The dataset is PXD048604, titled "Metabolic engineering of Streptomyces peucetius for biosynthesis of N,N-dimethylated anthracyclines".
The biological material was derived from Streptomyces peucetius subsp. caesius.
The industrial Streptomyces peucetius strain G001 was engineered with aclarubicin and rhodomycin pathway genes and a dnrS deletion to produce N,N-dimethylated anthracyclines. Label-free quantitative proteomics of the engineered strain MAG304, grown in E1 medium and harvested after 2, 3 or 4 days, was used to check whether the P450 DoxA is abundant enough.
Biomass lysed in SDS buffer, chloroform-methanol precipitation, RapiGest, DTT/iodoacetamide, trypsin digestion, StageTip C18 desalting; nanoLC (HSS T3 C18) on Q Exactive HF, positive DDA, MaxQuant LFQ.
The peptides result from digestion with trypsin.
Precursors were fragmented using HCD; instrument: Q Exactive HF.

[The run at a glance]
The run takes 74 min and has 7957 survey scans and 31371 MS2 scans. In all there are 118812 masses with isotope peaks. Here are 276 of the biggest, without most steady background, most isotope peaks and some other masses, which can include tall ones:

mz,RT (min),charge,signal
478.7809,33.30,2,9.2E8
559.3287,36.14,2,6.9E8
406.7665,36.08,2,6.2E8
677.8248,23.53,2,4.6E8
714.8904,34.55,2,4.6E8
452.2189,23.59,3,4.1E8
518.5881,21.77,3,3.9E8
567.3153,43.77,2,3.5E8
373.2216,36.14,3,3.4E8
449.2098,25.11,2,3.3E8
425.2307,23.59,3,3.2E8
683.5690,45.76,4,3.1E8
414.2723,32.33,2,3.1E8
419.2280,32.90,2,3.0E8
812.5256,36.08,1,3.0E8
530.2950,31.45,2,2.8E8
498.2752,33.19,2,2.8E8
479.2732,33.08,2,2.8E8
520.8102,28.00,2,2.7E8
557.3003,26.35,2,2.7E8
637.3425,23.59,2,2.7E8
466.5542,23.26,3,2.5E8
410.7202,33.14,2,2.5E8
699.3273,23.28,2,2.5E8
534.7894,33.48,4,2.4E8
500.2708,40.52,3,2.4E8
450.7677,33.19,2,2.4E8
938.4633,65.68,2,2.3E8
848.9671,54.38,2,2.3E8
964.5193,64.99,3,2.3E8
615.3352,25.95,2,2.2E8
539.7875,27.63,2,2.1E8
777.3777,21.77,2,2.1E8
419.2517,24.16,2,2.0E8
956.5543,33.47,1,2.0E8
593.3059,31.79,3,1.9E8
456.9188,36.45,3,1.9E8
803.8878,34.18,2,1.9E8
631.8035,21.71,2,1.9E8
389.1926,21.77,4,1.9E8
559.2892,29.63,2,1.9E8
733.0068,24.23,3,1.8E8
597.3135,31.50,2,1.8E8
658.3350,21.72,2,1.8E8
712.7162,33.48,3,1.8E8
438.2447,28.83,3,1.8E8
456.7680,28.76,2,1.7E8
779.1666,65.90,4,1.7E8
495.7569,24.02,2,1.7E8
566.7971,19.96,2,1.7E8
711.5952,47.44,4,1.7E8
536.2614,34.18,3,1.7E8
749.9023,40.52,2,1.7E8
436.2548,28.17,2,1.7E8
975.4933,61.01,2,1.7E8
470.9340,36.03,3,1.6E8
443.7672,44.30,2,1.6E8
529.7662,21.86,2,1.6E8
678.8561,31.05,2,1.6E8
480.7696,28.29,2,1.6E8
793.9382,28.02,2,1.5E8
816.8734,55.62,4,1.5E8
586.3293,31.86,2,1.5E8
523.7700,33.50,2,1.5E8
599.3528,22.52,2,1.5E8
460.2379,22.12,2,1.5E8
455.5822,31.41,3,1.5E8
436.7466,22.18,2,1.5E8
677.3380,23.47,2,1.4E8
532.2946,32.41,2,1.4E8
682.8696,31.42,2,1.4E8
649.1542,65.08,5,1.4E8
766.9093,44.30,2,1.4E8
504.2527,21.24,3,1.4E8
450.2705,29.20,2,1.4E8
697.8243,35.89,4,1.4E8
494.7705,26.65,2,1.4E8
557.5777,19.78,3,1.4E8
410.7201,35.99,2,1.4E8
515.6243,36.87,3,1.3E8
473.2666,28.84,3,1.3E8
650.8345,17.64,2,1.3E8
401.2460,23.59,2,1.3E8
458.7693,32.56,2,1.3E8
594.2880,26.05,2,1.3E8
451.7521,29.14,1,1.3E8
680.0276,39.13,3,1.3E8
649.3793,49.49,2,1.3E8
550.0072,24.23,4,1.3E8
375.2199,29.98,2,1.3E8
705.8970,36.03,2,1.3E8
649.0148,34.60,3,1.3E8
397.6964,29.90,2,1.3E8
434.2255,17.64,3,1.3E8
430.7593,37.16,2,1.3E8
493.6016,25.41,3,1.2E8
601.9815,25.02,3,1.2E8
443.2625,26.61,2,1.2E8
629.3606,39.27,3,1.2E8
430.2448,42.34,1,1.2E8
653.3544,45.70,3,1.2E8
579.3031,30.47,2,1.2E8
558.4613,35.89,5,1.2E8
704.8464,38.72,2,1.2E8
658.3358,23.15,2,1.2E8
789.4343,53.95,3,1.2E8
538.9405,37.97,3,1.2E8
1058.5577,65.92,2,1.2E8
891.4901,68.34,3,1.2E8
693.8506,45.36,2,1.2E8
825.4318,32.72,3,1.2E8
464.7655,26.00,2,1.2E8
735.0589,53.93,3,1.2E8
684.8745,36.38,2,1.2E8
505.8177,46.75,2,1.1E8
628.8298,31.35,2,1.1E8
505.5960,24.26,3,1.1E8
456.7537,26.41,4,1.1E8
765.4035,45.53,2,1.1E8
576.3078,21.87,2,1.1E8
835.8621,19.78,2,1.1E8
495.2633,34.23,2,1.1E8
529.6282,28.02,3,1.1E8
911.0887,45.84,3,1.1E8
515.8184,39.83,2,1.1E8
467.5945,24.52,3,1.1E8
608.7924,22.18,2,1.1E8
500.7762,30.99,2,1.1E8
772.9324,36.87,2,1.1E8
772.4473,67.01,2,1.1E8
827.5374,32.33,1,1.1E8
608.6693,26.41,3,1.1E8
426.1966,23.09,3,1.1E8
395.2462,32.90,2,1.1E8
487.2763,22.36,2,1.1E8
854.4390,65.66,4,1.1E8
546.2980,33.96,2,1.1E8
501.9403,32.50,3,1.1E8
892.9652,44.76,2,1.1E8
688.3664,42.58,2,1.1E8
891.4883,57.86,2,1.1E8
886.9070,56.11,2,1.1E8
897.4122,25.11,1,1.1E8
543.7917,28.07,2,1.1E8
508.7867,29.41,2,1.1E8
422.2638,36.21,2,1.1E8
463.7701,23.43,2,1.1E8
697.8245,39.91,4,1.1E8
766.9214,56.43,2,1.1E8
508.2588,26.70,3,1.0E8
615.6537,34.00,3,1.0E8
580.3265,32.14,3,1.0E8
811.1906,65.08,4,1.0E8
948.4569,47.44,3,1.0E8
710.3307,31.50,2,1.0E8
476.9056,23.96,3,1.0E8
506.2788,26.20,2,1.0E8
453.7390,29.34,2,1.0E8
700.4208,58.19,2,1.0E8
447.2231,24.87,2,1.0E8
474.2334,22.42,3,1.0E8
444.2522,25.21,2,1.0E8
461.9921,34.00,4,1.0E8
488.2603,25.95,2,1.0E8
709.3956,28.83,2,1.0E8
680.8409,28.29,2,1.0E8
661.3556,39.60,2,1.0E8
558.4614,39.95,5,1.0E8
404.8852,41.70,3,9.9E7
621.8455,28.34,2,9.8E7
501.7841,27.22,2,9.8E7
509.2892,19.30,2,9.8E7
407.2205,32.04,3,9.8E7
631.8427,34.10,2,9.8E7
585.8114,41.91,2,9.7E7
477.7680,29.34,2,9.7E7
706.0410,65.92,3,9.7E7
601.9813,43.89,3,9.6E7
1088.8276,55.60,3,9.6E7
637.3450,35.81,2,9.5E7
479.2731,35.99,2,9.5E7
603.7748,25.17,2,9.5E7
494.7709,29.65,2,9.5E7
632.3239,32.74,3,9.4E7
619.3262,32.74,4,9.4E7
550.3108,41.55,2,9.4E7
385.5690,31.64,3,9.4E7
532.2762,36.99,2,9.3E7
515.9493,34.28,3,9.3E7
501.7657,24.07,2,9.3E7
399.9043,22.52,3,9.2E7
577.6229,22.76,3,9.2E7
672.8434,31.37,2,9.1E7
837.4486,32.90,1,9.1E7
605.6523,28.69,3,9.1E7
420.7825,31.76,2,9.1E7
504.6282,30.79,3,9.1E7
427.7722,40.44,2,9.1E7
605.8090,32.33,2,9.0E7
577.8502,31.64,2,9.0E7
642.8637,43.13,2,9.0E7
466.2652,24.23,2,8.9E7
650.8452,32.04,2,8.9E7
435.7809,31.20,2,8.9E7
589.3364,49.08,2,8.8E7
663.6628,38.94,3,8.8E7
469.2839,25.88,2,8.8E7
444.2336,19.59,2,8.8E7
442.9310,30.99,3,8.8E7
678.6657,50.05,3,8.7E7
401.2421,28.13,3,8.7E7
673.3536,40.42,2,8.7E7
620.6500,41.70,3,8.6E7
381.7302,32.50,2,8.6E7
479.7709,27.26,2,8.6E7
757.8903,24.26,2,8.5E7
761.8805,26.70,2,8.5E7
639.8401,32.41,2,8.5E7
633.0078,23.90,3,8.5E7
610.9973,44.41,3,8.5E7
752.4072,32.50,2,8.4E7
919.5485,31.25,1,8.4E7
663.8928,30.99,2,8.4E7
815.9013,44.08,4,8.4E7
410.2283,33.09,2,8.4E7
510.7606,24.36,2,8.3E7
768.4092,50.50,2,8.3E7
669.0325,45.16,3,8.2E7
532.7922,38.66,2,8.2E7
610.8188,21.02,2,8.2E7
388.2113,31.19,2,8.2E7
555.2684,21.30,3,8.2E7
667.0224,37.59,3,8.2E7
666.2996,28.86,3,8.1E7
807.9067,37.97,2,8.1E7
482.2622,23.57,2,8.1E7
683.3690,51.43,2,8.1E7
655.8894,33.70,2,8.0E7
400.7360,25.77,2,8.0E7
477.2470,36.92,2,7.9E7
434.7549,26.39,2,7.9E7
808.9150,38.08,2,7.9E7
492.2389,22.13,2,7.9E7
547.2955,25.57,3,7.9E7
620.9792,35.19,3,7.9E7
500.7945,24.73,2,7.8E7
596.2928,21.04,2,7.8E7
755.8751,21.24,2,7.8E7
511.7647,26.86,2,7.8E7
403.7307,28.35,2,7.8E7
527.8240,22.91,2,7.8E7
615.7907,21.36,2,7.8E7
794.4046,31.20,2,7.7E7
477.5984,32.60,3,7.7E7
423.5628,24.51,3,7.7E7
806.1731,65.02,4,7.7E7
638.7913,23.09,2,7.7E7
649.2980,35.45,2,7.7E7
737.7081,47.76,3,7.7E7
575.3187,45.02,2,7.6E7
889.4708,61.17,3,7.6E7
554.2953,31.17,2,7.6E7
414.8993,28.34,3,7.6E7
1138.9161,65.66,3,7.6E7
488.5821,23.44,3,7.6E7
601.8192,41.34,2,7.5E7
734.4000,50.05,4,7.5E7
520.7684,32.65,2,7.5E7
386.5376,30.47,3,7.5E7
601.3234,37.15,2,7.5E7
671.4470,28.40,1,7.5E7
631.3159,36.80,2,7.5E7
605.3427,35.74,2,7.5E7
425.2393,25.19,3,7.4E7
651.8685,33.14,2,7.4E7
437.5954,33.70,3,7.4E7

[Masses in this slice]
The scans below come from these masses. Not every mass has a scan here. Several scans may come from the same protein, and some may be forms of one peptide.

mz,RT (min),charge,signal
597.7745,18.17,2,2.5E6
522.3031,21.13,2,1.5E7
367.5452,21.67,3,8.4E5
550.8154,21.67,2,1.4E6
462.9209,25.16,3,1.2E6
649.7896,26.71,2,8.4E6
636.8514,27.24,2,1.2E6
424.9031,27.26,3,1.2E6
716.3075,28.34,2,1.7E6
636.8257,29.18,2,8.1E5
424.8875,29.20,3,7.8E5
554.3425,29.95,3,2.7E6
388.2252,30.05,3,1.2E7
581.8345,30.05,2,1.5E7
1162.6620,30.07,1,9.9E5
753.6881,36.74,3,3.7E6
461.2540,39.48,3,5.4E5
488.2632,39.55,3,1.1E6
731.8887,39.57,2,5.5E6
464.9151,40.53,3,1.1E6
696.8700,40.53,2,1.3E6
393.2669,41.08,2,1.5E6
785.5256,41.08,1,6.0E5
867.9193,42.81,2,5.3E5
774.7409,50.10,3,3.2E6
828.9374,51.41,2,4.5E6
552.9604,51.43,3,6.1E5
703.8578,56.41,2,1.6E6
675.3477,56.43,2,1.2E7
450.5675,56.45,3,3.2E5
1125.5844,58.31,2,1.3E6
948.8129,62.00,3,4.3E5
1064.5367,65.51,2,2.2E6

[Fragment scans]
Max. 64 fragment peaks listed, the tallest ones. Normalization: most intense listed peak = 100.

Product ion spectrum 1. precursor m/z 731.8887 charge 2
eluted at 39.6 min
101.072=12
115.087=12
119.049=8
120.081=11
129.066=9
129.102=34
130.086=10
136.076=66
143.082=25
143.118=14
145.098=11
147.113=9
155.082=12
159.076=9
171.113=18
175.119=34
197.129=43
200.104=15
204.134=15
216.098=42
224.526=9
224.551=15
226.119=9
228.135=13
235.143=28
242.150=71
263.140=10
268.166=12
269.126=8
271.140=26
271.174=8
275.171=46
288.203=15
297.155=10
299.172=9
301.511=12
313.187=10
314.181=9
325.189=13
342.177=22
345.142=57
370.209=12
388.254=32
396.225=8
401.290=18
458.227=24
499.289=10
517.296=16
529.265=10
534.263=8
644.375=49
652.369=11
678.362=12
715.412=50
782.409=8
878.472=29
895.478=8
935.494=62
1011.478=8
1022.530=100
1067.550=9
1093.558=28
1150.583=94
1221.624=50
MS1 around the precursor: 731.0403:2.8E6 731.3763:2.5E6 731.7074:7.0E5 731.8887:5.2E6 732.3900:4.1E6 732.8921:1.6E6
Ions assigned: {"101.072": "internal-AG-28", "115.087": "a2", "129.066": "internal-AG", "136.076": "imm. Y", "143.082": "b2", "143.118": "internal-AV-28", "159.076": "internal-AS", "171.113": "internal-AV", "175.119": "y1", "200.104": "internal-AGA", "216.098": "internal-GAS", "228.135": "internal-VAG", "242.150": "b3", "271.174": "y2-17", "288.203": "y2", "299.172": "internal-AVAG", "313.187": "b4", "370.209": "b5", "401.290": "y3", "644.375": "y6", "715.412": "y7", "878.472": "y8", "935.494": "y9", "1022.530": "y10", "1093.558": "y11", "1150.583": "y12", "1221.624": "y13"}
ID: AAVAGASGYAGGELLR (0.99)

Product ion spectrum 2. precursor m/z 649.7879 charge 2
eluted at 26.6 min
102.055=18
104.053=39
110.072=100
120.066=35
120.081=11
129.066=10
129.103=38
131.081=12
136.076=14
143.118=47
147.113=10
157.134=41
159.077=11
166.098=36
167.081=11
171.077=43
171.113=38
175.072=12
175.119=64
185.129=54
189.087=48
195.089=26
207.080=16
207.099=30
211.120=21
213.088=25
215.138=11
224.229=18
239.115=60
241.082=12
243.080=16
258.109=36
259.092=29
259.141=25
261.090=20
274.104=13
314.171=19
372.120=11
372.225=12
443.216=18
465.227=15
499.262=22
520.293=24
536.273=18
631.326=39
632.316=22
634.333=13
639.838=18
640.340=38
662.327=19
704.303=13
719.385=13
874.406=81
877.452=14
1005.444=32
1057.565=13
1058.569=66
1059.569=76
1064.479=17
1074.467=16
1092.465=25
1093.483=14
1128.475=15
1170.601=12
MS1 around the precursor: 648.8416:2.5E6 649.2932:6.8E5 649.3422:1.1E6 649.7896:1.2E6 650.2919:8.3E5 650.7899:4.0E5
Ions assigned: {"102.055": "y1-18", "104.053": "imm. M", "120.066": "y1", "136.076": "imm. Y", "143.118": "a2", "171.113": "b2", "189.087": "y2-18", "207.099": "y2", "499.262": "b5", "634.333": "a6", "662.327": "b6", "874.406": "b8", "1005.444": "b9", "1074.467": "b10-18"}
ID: VAGDRYPDMSST (0.99)
From: Aldo/keto reductase (OGH68_10775, A0ABY6I4U2)

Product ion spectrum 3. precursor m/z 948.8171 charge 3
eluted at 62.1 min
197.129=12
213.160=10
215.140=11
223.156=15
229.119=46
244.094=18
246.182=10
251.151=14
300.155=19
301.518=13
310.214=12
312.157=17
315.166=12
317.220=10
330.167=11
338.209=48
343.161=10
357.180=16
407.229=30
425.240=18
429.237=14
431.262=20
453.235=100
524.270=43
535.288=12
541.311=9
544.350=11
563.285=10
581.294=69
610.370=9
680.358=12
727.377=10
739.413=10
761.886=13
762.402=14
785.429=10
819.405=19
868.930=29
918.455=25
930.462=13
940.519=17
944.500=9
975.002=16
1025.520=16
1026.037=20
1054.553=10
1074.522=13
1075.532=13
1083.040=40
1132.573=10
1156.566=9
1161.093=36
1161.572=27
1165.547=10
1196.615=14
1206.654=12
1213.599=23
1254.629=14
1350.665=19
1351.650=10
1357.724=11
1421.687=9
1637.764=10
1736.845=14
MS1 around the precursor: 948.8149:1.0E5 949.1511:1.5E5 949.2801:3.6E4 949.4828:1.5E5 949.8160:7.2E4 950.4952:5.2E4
Ions assigned: {"197.129": "a2", "213.160": "internal-LV", "215.140": "internal-TL", "229.119": "internal-LD", "244.094": "internal-DAG", "246.182": "y2", "300.155": "internal-LDA", "310.214": "a3", "312.157": "internal-DTL-18", "317.220": "y3", "330.167": "internal-DTL", "338.209": "b3", "343.161": "internal-DAGV", "357.180": "internal-LDAG", "425.240": "a4", "429.237": "internal-VDTL", "431.262": "y4", "453.235": "b4", "524.270": "b5", "544.350": "y5", "563.285": "b6-18", "581.294": "b6", "680.358": "b7", "761.886": "y14^2", "819.405": "y15^2", "868.930": "y16^2", "918.455": "y17^2", "975.002": "y18^2", "1025.520": "y19^2", "1074.522": "y20-17^2", "1083.040": "y20^2", "1132.573": "y21^2", "1156.566": "y10", "1161.093": "y22^2", "1196.615": "y23^2", "1213.599": "y11", "1350.665": "y12", "1421.687": "y13", "1637.764": "y15", "1736.845": "y16"}
ID: [Gln->pyro-Glu]-QLLDAGVDTLVVDTAHGHQESMINAVK (0.99)

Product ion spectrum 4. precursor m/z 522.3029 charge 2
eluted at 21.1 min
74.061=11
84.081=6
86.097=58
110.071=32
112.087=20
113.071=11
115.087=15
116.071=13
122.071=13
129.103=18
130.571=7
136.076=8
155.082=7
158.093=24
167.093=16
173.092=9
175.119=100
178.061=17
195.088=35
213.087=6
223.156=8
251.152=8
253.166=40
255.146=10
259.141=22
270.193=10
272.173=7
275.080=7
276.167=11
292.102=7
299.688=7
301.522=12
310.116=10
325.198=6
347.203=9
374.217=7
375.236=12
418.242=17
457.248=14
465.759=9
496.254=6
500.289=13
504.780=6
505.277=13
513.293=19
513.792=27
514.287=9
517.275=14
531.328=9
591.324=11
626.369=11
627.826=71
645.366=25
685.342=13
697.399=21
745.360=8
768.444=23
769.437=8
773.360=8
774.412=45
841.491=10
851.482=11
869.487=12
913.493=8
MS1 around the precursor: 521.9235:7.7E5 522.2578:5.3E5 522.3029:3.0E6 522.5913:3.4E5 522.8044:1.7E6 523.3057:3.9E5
Ions assigned: {"74.061": "imm. T", "86.097": "imm. L/I", "112.087": "imm. R-17", "155.082": "internal-AT-18", "158.093": "y1-17", "173.092": "internal-AT", "175.119": "y1", "253.166": "b2-17", "259.141": "y2-17", "270.193": "b2", "276.167": "y2", "347.203": "y3", "418.242": "y4", "457.248": "y8-17^2", "465.759": "y8^2", "496.254": "b4-17", "513.293": "precursor-18^2", "513.792": "precursor-17^2", "531.328": "y5", "626.369": "b5", "645.366": "y6", "697.399": "b6", "768.444": "b7", "774.412": "y7", "841.491": "a8", "851.482": "b8-18", "869.487": "b8", "913.493": "y8-17"}
ID: LRENLAATR (0.99)
From: Aldo/keto reductase (OGH68_10775, A0ABY6I4U2)

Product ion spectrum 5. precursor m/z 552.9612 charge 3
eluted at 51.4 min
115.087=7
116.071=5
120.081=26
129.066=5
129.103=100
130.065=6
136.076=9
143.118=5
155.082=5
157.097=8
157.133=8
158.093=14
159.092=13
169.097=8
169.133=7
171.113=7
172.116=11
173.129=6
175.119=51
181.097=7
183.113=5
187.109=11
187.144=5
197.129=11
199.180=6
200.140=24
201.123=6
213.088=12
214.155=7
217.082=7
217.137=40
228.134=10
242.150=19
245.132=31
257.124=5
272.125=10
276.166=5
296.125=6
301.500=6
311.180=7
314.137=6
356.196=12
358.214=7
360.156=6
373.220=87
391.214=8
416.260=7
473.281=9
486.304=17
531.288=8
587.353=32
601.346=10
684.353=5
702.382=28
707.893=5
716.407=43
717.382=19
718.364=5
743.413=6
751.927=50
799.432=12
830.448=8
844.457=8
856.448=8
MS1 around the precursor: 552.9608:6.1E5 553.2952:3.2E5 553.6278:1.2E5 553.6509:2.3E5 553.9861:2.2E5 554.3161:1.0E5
Ions assigned: {"158.093": "y1-17", "175.119": "y1", "217.137": "a2", "245.132": "b2", "276.166": "y2", "296.125": "internal-PDT-18", "314.137": "internal-PDT", "356.196": "y3-17", "358.214": "b3", "373.220": "y3", "391.214": "y7-18^2", "486.304": "y4", "587.353": "y5", "702.382": "y6", "799.432": "y7", "856.448": "y8"}
ID: MLIQLSN[Deamidated]GPDTLPTR (0.85); else MLIQ[Deamidated]LSNGPDTLPTR (0.05)

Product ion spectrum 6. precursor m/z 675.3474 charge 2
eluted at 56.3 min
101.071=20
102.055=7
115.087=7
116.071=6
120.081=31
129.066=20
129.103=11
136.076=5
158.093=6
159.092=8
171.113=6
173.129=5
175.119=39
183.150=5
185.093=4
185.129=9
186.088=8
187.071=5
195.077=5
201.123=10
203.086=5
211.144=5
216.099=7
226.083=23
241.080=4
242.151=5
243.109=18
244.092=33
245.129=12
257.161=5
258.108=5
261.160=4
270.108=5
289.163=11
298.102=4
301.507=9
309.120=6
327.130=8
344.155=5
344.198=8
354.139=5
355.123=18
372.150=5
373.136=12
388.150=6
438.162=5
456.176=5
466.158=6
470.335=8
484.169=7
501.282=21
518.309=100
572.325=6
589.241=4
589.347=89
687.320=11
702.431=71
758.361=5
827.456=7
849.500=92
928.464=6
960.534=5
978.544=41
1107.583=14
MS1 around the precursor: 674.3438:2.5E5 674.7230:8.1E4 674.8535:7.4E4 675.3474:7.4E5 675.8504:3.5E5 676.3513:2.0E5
Ions assigned: {"101.071": "a2", "102.055": "imm. E", "120.081": "imm. F", "129.066": "b2", "158.093": "y1-17", "175.119": "y1", "185.129": "internal-LA", "186.088": "internal-AN", "216.099": "internal-NE-28", "226.083": "b3-17", "243.109": "b3", "244.092": "internal-NE", "245.129": "internal-PF", "257.161": "y2-17", "261.160": "internal-FL", "344.155": "a4", "344.198": "internal-PFV", "354.139": "b4-18", "355.123": "b4-17", "372.150": "b4", "373.136": "internal-NEE", "484.169": "b5-17", "501.282": "y4-17", "518.309": "y4", "572.325": "y5-17", "589.347": "y5", "702.431": "y6", "849.500": "y7", "960.534": "y8-18", "978.544": "y8", "1107.583": "y9"}
ID: GANEEFLAPFVR (0.99)
From: Aldo/keto reductase (OGH68_10775, A0ABY6I4U2)

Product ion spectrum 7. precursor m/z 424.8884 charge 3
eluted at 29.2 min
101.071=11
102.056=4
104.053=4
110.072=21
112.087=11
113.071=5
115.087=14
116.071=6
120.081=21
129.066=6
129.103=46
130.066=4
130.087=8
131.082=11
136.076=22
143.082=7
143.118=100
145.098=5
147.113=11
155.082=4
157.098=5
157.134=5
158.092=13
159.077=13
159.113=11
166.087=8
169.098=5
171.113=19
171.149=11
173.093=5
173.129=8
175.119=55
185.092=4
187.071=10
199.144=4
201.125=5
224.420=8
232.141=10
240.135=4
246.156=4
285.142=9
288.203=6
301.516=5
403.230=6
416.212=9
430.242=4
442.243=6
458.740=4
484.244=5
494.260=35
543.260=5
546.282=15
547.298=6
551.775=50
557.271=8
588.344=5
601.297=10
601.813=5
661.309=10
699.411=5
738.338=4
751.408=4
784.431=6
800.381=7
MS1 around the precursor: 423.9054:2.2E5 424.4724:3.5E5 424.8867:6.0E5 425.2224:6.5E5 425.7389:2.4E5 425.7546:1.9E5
Ions assigned: {"112.087": "imm. R-17", "143.118": "a2", "158.092": "y1-17", "159.077": "internal-DA-28", "171.113": "b2", "175.119": "y1", "187.071": "internal-DA", "246.156": "y2", "442.243": "internal-DAVR", "458.740": "y7^2", "494.260": "y8^2", "543.260": "y9-17^2", "546.282": "y4", "551.775": "y9^2", "661.309": "y5", "800.381": "y6-17"}
ID: AVDAVRDWNAR (0.99)
From: MSMEG_4193 family putative phosphomutase (OGH68_07005, A0ABY6I2N2)

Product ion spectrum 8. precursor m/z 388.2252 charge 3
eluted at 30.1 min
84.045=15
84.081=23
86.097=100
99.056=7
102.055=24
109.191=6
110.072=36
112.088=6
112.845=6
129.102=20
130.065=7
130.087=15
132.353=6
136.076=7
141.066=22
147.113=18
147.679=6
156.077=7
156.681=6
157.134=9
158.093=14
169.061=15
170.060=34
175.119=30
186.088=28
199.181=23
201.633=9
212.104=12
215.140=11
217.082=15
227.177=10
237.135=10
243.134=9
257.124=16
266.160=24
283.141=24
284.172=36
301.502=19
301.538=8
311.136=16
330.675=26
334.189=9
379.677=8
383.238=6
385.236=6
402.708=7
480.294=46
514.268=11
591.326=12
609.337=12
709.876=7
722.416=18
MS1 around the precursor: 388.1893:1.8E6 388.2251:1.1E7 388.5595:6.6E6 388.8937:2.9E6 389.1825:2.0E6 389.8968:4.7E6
Ions assigned: {"84.045": "imm. E-18", "84.081": "imm. K-17", "86.097": "imm. L/I", "102.055": "imm. E", "110.072": "imm. H", "129.102": "y1-18", "130.087": "y1-17", "147.113": "y1", "158.093": "a2", "169.061": "b2-17", "186.088": "b2", "199.181": "internal-LL-28", "215.140": "internal-LE-28", "227.177": "internal-LL", "237.135": "internal-VH", "243.134": "internal-LE", "257.124": "b3", "266.160": "y2-18", "284.172": "y2", "311.136": "b4-17", "334.189": "internal-PVH", "383.238": "y3", "480.294": "y4", "591.326": "y5-18", "609.337": "y5", "722.416": "y6"}
ID: ANAALLEPVHK (0.99)
From: Aldo/keto reductase (OGH68_10775, A0ABY6I4U2)

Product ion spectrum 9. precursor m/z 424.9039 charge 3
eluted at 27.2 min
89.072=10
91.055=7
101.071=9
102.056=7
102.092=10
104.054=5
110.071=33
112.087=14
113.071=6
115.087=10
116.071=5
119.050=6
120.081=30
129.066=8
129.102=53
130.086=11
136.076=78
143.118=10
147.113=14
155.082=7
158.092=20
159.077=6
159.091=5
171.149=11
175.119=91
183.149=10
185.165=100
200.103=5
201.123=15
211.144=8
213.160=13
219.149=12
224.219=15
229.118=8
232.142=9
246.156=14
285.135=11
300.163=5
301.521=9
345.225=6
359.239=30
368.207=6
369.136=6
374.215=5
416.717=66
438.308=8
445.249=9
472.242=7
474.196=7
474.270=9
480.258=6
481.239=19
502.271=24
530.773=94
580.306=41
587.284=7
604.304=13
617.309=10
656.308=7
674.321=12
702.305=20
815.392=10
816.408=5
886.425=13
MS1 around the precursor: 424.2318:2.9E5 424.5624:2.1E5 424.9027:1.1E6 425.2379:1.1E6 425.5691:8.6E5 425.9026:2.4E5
Ions assigned: {"102.056": "imm. E", "112.087": "imm. R-17", "158.092": "y1-17", "175.119": "y1", "185.165": "a2", "201.123": "internal-VE-28", "213.160": "b2", "229.118": "internal-VE", "246.156": "y2", "359.239": "y3", "416.717": "y7^2", "474.196": "internal-SRDD", "474.270": "y4", "481.239": "y8^2", "530.773": "y9^2", "580.306": "y10^2"}
ID: LVVESRDDLAR (0.99)

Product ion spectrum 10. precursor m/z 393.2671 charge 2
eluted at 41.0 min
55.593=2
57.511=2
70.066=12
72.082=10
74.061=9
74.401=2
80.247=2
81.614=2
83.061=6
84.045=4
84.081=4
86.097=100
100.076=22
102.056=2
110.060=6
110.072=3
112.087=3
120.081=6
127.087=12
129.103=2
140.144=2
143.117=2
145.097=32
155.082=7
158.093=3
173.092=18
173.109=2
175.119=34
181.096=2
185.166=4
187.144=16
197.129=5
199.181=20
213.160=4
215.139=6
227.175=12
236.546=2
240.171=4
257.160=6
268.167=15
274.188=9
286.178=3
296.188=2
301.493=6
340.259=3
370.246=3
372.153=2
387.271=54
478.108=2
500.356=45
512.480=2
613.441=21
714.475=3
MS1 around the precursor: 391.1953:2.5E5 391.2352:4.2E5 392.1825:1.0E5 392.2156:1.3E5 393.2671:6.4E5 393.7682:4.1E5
Ions assigned: {"72.082": "imm. V", "74.061": "imm. T", "86.097": "imm. L/I", "112.087": "imm. R-17", "145.097": "a2", "155.082": "b2-18", "158.093": "y1-17", "173.092": "b2", "175.119": "y1", "185.166": "internal-LV-28", "187.144": "internal-TL-28", "197.129": "internal-TL-18", "199.181": "internal-LI-28", "213.160": "internal-LV", "215.139": "internal-TL", "227.175": "internal-LI", "257.160": "y2-17", "268.167": "b3-18", "274.188": "y2", "286.178": "b3", "340.259": "internal-LIL", "370.246": "y3-17", "387.271": "y3", "500.356": "y4", "613.441": "y5"}
ID: ATLILVR (0.95)
From: MSMEG_4193 family putative phosphomutase (OGH68_07005, A0ABY6I2N2)

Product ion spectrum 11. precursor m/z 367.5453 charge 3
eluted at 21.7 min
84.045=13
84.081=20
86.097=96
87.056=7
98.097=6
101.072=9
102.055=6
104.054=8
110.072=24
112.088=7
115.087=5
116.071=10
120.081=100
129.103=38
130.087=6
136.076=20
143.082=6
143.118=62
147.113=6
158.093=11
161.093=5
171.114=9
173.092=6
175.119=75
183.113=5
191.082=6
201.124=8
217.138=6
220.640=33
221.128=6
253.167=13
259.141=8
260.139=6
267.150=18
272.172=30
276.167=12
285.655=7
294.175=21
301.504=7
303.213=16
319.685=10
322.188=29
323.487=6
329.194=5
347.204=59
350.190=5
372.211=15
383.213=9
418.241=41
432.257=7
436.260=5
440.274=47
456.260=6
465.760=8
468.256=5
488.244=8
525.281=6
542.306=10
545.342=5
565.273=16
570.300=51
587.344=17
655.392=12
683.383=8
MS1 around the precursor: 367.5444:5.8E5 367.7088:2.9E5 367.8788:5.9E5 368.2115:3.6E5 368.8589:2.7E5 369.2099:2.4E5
Compared with scan 4, the neutral mass is about 57.02 Da heavier. Shared peaks include that scan's y1, y2, y3, y4 and y8^2. Moved by the same mass: scan 4's b5 to 683.383.
Ions assigned: {"84.045": "imm. E-18", "86.097": "imm. L/I", "87.056": "imm. N", "102.055": "imm. E", "112.088": "imm. R-17", "143.118": "a1", "158.093": "y1-17", "171.114": "b1", "175.119": "y1", "259.141": "y2-17", "276.167": "y2", "285.655": "b4^2", "329.194": "y3-18", "347.204": "y3", "418.241": "y4", "456.260": "b3", "465.760": "y8^2", "542.306": "a4", "570.300": "b4", "655.392": "a5", "683.383": "b5"}
ID: [Carbamidomethyl]-LRENLAATR (0.70); else LRE[Carbamidomethyl]NLAATR (0.15); else another sequence or form (0.15)
From: Aldo/keto reductase (OGH68_10775, A0ABY6I4U2)

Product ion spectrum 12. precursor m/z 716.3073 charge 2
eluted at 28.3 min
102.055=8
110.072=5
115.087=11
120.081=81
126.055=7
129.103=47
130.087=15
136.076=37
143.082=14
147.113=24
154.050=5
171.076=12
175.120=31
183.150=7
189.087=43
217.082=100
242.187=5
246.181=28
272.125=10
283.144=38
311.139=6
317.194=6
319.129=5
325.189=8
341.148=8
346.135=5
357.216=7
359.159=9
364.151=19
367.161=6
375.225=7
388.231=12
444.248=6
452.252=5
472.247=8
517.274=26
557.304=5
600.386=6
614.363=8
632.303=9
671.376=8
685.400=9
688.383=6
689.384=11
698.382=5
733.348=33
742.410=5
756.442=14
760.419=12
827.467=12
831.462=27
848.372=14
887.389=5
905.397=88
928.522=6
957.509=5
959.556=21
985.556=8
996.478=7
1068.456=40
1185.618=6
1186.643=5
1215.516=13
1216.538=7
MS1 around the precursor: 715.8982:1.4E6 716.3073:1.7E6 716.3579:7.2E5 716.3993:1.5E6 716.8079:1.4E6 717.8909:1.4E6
Ions assigned: {"102.055": "imm. E", "115.087": "internal-AA-28", "120.081": "imm. F", "136.076": "imm. Y", "143.082": "internal-AA", "175.120": "y1", "189.087": "a2", "217.082": "b2", "272.125": "internal-EAA", "283.144": "internal-FY-28", "311.139": "internal-FY", "317.194": "y3", "364.151": "b3", "388.231": "y4", "517.274": "y5", "632.303": "y6", "733.348": "y7", "848.372": "y8", "887.389": "y9-18", "905.397": "y9", "1068.456": "y10"}
ID: SEFYGDTDEAAAR (0.99)
From: Aldo/keto reductase (OGH68_10775, A0ABY6I4U2)

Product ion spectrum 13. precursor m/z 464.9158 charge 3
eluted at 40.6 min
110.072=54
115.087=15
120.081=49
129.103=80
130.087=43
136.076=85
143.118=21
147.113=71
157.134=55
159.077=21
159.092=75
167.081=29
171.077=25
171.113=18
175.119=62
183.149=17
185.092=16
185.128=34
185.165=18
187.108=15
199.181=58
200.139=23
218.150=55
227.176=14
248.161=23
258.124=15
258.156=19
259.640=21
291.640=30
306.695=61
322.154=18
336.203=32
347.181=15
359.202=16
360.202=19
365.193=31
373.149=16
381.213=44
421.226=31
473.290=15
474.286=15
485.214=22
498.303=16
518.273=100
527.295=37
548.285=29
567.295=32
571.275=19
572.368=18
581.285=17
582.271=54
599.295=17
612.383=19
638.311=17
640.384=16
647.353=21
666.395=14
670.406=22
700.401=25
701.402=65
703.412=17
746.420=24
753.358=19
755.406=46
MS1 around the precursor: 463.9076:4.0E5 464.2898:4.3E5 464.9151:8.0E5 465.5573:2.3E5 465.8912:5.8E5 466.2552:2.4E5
Ions assigned: {"129.103": "y1-18", "130.087": "y1-17", "136.076": "imm. Y", "147.113": "y1", "157.134": "a2", "159.092": "imm. W", "185.128": "b2", "200.139": "y2-18", "218.150": "y2", "373.149": "internal-DAW", "381.213": "y3", "527.295": "b5", "567.295": "y4", "612.383": "a6", "640.384": "b6", "753.358": "y6", "755.406": "b7"}
ID: ALREGLDAWYAK (0.99)

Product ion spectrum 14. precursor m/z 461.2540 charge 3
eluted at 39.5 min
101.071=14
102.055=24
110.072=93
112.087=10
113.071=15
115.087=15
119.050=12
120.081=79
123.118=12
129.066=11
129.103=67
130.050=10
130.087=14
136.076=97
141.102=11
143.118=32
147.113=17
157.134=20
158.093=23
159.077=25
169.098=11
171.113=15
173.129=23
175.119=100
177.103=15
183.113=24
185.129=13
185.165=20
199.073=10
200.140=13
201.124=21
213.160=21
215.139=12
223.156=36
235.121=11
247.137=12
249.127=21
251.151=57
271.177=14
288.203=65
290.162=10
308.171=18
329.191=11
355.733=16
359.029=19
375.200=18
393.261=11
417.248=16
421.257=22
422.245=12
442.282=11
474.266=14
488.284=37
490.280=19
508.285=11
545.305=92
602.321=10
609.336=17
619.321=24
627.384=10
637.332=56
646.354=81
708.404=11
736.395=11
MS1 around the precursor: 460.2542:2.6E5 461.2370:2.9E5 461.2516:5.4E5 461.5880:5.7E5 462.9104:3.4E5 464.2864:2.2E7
Ions assigned: {"101.071": "internal-GA-28", "102.055": "imm. E", "110.072": "imm. H", "112.087": "imm. R-17", "129.066": "internal-GA", "143.118": "internal-LG-28", "158.093": "y1-17", "159.077": "internal-TG", "171.113": "internal-LG", "173.129": "internal-LS-28", "175.119": "y1", "183.113": "internal-LS-18", "201.124": "internal-LS", "223.156": "a2", "251.151": "b2", "271.177": "y2-17", "288.203": "y2", "290.162": "b3-18", "308.171": "b3", "393.261": "a4", "417.248": "y3", "421.257": "b4", "488.284": "y4", "490.280": "b5-18", "508.285": "b5", "545.305": "y5", "609.336": "a6", "619.321": "b6-18", "637.332": "b6", "646.354": "y6", "708.404": "a7", "736.395": "b7"}
ID: HLGLSEVTGAELR (0.99)
From: Aldo/keto reductase (OGH68_10775, A0ABY6I4U2)

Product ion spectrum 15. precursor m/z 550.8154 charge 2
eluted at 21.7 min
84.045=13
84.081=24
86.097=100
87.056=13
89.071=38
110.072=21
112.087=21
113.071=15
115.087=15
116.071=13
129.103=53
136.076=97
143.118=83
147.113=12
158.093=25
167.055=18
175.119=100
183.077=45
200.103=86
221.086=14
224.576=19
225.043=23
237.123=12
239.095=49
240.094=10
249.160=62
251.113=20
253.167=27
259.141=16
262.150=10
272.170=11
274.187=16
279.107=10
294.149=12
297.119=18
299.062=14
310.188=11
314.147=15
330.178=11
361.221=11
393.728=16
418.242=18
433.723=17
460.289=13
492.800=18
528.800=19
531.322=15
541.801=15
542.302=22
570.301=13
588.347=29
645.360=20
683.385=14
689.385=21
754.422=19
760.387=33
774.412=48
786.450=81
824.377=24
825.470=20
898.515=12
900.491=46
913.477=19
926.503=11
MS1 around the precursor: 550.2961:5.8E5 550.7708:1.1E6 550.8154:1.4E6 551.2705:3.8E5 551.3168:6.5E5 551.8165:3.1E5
Against scan 4, this peptide measures about 57.02 Da heavier. Shared peaks include scan 4's y1, y4, y5 and y7. Moved by the same mass: scan 4's b5 to 683.385, b6 to 754.422, b8 to 926.503.
Ions assigned: {"84.045": "imm. E-18", "86.097": "imm. L/I", "87.056": "imm. N", "112.087": "imm. R-17", "143.118": "a1", "158.093": "y1-17", "175.119": "y1", "259.141": "y2-17", "310.188": "b2-17", "330.178": "y3-17", "418.242": "y4", "531.322": "y5", "542.302": "precursor-17^2", "570.301": "b4", "683.385": "b5", "754.422": "b6", "774.412": "y7", "898.515": "a8", "926.503": "b8"}
ID: [Carbamidomethyl]-LRENLAATR (0.65); else another sequence or form (0.35)
From: Aldo/keto reductase (OGH68_10775, A0ABY6I4U2), if the peptide is right

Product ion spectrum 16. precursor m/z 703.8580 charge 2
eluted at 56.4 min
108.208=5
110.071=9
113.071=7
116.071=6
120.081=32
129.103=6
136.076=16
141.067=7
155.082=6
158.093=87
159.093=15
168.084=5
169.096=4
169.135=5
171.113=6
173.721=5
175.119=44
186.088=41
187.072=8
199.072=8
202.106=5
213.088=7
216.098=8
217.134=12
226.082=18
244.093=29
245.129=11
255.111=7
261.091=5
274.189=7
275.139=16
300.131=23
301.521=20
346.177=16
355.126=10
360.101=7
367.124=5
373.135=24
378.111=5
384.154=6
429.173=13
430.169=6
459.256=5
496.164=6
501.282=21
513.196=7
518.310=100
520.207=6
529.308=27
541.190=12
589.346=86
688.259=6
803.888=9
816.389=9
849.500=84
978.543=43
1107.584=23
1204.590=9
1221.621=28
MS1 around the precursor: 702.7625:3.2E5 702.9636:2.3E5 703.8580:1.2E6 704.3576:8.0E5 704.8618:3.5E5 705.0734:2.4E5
Compared with scan 6, the neutral mass is about 57.02 Da heavier. The peaks in common include that scan's y1, y4, y5, y7, y8 and y9. Moved by the same mass: that scan's b2 to 186.088, b3 to 300.131, b4 to 429.173.
Ions assigned: {"120.081": "imm. F", "158.093": "a2", "169.096": "internal-AP", "175.119": "y1", "186.088": "b2", "216.098": "internal-NE-28", "217.134": "internal-PF-28", "226.082": "internal-NE-18", "244.093": "internal-NE", "245.129": "internal-PF", "274.189": "y2", "300.131": "b3", "355.126": "internal-NEE-18", "373.135": "internal-NEE", "429.173": "b4", "501.282": "y4-17", "518.310": "y4", "520.207": "internal-NEEF", "541.190": "b5-17", "589.346": "y5", "688.259": "b6-17", "849.500": "y7", "978.543": "y8", "1107.584": "y9", "1221.621": "y10"}
ID: [Carbamidomethyl]-GANEEFLAPFVR (0.70); else another sequence or form (0.30)
From: Aldo/keto reductase (OGH68_10775, A0ABY6I4U2), if the peptide is right

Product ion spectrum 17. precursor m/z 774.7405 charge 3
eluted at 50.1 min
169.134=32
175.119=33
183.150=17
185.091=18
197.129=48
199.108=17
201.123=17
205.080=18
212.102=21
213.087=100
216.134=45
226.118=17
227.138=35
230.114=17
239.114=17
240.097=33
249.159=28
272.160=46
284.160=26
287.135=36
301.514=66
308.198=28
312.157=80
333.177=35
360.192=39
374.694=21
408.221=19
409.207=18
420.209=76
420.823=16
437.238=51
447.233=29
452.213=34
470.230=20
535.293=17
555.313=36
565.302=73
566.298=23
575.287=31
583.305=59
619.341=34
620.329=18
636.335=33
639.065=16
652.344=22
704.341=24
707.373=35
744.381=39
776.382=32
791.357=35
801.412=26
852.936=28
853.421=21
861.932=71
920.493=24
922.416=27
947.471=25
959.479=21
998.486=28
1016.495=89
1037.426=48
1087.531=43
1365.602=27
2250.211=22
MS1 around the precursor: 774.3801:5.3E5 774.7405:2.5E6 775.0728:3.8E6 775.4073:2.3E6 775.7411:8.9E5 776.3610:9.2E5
Ions assigned: nothing assigned
ID: unknown

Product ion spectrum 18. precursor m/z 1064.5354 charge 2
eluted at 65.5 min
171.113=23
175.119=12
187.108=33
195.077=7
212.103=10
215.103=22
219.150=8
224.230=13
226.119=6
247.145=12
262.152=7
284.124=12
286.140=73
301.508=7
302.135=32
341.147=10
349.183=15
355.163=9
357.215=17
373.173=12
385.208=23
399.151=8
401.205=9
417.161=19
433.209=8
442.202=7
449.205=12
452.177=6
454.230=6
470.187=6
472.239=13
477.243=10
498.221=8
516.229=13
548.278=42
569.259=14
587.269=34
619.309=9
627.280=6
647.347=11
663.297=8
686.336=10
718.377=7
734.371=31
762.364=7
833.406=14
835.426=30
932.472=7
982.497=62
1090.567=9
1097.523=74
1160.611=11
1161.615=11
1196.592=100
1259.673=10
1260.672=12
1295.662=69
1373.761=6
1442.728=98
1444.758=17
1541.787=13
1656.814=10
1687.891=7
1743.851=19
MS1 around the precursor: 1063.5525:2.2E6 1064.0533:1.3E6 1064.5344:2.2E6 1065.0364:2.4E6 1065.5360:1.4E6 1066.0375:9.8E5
Ions assigned: {"171.113": "b2", "175.119": "y1", "187.108": "internal-VS", "215.103": "internal-VD", "219.150": "internal-VF-28", "247.145": "internal-VF", "262.152": "y2", "284.124": "internal-DVS-18", "286.140": "b3", "302.135": "internal-DVS", "349.183": "y3", "357.215": "a4", "385.208": "b4", "401.205": "internal-VDVS", "417.161": "internal-DVSD", "449.205": "internal-SDVF", "454.230": "b5-18", "472.239": "b5", "477.243": "y4", "548.278": "y5", "569.259": "b6-18", "587.269": "b6", "647.347": "y6", "686.336": "b7", "734.371": "y7", "833.406": "b8", "835.426": "y8", "932.472": "b9", "982.497": "y9", "1097.523": "y10", "1196.592": "y11", "1295.662": "y12", "1442.728": "y13", "1541.787": "y14", "1656.814": "y15", "1743.851": "y16"}
ID: AVDVSDVFVVDFTSVAQSSR (0.99)

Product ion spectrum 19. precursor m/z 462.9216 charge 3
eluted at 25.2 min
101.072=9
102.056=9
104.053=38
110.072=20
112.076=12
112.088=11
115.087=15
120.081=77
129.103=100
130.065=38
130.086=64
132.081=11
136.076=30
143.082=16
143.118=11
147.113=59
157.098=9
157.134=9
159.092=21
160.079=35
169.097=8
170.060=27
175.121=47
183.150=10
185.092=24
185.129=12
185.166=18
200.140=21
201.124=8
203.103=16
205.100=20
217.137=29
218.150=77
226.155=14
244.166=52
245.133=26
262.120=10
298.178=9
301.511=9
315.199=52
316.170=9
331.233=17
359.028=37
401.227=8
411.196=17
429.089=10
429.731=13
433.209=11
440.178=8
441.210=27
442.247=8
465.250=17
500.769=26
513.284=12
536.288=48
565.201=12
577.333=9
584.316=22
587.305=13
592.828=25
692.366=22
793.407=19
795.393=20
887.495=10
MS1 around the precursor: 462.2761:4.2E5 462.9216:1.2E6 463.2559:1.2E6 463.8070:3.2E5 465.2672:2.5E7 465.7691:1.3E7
Ions assigned: {"112.088": "imm. R-17", "175.121": "y1", "185.092": "b2-18", "203.103": "b2", "298.178": "b3-18", "315.199": "y6^2", "401.227": "y8^2", "429.731": "y9^2", "442.247": "y4-17", "465.250": "y10^2", "500.769": "y11^2", "513.284": "y5-17", "536.288": "y12^2", "584.316": "y13-17^2", "592.828": "y13^2"}
ID: TTLAAAGGDVAGARR (0.99)

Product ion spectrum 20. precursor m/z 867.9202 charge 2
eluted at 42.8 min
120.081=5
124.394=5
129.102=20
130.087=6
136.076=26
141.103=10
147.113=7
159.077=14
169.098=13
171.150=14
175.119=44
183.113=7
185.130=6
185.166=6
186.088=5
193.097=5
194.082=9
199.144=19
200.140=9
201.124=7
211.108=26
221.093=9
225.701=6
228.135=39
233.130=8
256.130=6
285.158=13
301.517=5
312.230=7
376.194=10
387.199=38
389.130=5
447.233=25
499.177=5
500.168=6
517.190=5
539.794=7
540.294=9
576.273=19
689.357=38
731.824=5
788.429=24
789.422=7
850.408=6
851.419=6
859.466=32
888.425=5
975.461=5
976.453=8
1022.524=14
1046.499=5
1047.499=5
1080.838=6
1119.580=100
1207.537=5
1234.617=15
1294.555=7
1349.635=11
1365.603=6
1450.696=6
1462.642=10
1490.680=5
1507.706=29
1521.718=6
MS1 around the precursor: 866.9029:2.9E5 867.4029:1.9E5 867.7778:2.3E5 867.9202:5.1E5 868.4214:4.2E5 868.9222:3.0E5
Ions assigned: {"136.076": "imm. Y", "159.077": "internal-GT", "175.119": "y1", "186.088": "internal-QG", "200.140": "a2", "211.108": "b2-17", "228.135": "b2", "285.158": "b3", "376.194": "y3", "389.130": "internal-GTDD", "447.233": "y4", "576.273": "y5", "689.357": "y6", "788.429": "y7", "859.466": "y8", "1022.524": "y9", "1119.580": "y10", "1234.617": "y11", "1349.635": "y12", "1450.696": "y13", "1490.680": "y14-17", "1507.706": "y14"}
ID: VQGTDDPYAVLEASNR (0.99)

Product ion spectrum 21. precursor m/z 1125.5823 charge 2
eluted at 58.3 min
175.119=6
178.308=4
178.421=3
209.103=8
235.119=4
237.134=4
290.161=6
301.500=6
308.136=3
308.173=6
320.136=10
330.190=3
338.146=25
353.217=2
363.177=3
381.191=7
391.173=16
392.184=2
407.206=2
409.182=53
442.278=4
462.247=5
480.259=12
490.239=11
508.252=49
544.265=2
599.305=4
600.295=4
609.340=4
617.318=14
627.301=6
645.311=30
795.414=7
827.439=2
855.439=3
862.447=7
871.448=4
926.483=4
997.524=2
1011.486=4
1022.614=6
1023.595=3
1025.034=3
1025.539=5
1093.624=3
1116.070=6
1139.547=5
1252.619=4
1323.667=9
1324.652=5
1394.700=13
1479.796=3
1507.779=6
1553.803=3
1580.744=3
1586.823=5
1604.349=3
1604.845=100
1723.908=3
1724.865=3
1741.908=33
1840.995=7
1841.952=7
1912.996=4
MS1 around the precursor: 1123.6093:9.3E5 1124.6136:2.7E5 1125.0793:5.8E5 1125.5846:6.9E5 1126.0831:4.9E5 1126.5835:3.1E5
Ions assigned: {"175.119": "y1", "209.103": "internal-AH", "235.119": "internal-HP", "237.134": "internal-VH", "308.173": "internal-HAV", "320.136": "b3-18", "338.146": "b3", "353.217": "internal-PIAA", "381.191": "a4", "391.173": "b4-18", "409.182": "b4", "480.259": "a5", "490.239": "b5-18", "508.252": "b5", "609.340": "y5", "617.318": "a6", "627.301": "b6-18", "645.311": "b6", "795.414": "y6", "855.439": "b8", "862.447": "y15-18^2", "871.448": "y15^2", "926.483": "b9", "997.524": "b10", "1011.486": "y8", "1025.034": "y18^2", "1025.539": "y18^2 iso1", "1116.070": "precursor-18^2", "1139.547": "y9", "1252.619": "y10", "1323.667": "y11", "1394.700": "y12", "1507.779": "y13", "1586.823": "y14-18", "1604.845": "y14", "1723.908": "y15-18", "1724.865": "y15-17", "1741.908": "y15", "1840.995": "y16"}
ID: EAHAVHPIAALQSEWSLFSR isolated at M+1 (0.99)
From: Aldo/keto reductase (OGH68_10775, A0ABY6I4U2)

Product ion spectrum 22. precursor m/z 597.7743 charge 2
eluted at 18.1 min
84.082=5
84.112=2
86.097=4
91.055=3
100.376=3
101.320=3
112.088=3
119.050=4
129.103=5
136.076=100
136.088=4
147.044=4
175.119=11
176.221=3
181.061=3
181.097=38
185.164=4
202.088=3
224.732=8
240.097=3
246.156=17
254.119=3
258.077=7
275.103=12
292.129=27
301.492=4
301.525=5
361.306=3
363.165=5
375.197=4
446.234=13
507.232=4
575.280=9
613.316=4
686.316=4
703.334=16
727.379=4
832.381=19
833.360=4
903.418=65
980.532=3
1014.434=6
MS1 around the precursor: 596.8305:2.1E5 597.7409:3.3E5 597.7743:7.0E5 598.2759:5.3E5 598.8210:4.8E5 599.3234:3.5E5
Ions assigned: {"112.088": "imm. R-17", "136.076": "imm. Y", "175.119": "y1", "246.156": "y2", "275.103": "b2-17", "292.129": "b2", "363.165": "b3", "375.197": "y3", "446.234": "y4", "507.232": "y9-18^2", "575.280": "y5", "686.316": "y6-17", "703.334": "y6", "832.381": "y7", "903.418": "y8"}
ID: YQAEQEAEAR (0.99)

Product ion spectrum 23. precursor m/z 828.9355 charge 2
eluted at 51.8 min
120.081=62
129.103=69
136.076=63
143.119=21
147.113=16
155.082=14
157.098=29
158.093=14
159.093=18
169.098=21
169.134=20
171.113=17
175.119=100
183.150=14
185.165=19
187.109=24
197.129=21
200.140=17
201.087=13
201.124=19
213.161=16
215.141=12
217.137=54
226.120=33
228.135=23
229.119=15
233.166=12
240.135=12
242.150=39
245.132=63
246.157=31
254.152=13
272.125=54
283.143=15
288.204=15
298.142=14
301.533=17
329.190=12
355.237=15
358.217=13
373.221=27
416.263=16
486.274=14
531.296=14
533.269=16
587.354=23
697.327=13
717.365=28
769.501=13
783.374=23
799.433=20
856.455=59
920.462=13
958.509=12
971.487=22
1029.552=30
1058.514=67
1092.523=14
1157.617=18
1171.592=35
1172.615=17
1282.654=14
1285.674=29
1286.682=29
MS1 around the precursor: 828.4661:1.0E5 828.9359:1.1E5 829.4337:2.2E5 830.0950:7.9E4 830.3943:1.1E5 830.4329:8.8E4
Same neutral mass as scan 5, in a different charge state and at about the same time. The peaks in common include scan 5's b2, b3, y1, y3, y5, y7 and y8.
Ions assigned: {"158.093": "y1-17", "175.119": "y1", "217.137": "a2", "245.132": "b2", "355.237": "internal-LIQ", "358.217": "b3", "373.221": "y3", "486.274": "b4", "587.354": "y5", "799.433": "y7", "856.455": "y8", "971.487": "y9", "1058.514": "y10", "1171.592": "y11"}
ID: MLIQLSN[Deamidated]GPDTLPTR (0.99)

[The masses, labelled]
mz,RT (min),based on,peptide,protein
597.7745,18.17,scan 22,YQAEQEAEAR,-
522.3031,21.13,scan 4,LRENLAATR,Aldo/keto reductase (A0ABY6I4U2)
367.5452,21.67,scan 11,[Carbamidomethyl]-LRENLAATR (site uncertain),Aldo/keto reductase (A0ABY6I4U2)
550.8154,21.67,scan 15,[Carbamidomethyl]-LRENLAATR (uncertain),"Aldo/keto reductase (A0ABY6I4U2), if the peptide is right"
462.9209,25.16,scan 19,TTLAAAGGDVAGARR,-
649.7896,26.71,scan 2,VAGDRYPDMSST,Aldo/keto reductase (A0ABY6I4U2)
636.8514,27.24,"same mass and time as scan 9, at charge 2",LVVESRDDLAR,-
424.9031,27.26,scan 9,LVVESRDDLAR,-
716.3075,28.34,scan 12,SEFYGDTDEAAAR,Aldo/keto reductase (A0ABY6I4U2)
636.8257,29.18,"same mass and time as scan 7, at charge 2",AVDAVRDWNAR,MSMEG_4193 family putative phosphomutase (A0ABY6I2N2)
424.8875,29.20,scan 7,AVDAVRDWNAR,MSMEG_4193 family putative phosphomutase (A0ABY6I2N2)
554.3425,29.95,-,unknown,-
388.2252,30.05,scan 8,ANAALLEPVHK,Aldo/keto reductase (A0ABY6I4U2)
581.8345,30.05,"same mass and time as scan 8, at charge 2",ANAALLEPVHK,Aldo/keto reductase (A0ABY6I4U2)
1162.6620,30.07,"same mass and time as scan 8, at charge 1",ANAALLEPVHK,Aldo/keto reductase (A0ABY6I4U2)
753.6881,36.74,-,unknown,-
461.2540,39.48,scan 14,HLGLSEVTGAELR,Aldo/keto reductase (A0ABY6I4U2)
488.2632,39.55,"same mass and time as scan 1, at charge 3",AAVAGASGYAGGELLR,-
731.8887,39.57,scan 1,AAVAGASGYAGGELLR,-
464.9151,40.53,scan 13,ALREGLDAWYAK,-
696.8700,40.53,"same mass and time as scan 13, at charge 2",ALREGLDAWYAK,-
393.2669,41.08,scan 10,ATLILVR,MSMEG_4193 family putative phosphomutase (A0ABY6I2N2)
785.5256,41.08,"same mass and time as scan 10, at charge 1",ATLILVR,MSMEG_4193 family putative phosphomutase (A0ABY6I2N2)
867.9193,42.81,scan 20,VQGTDDPYAVLEASNR,-
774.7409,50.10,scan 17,unknown,-
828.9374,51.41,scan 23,MLIQLSN[Deamidated]GPDTLPTR,-
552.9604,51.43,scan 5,MLIQLSN[Deamidated]GPDTLPTR,-
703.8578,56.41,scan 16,[Carbamidomethyl]-GANEEFLAPFVR (uncertain),"Aldo/keto reductase (A0ABY6I4U2), if the peptide is right"
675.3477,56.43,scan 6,GANEEFLAPFVR,Aldo/keto reductase (A0ABY6I4U2)
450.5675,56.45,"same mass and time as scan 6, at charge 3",GANEEFLAPFVR,Aldo/keto reductase (A0ABY6I4U2)
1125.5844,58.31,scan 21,EAHAVHPIAALQSEWSLFSR isolated at M+1,Aldo/keto reductase (A0ABY6I4U2)
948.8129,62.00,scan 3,[Gln->pyro-Glu]-QLLDAGVDTLVVDTAHGHQESMINAVK,-
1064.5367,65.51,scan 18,AVDVSDVFVVDFTSVAQSSR,-

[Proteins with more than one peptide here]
- Scans 2, 4, 6, 8, 11, 12, 14 and 21: 7 peptides of Aldo/keto reductase (OGH68_10775, A0ABY6I4U2). These scans cover residues 29-41, 64-75, 155-187, 245-255, 295-303 and 321-332 of its 337 residues. Scans 15 and 16 may belong here too.
- Scans 7 and 10: 2 peptides of MSMEG_4193 family putative phosphomutase (OGH68_07005, A0ABY6I2N2). These scans cover residues 2-8 and 129-139 of its 233 residues.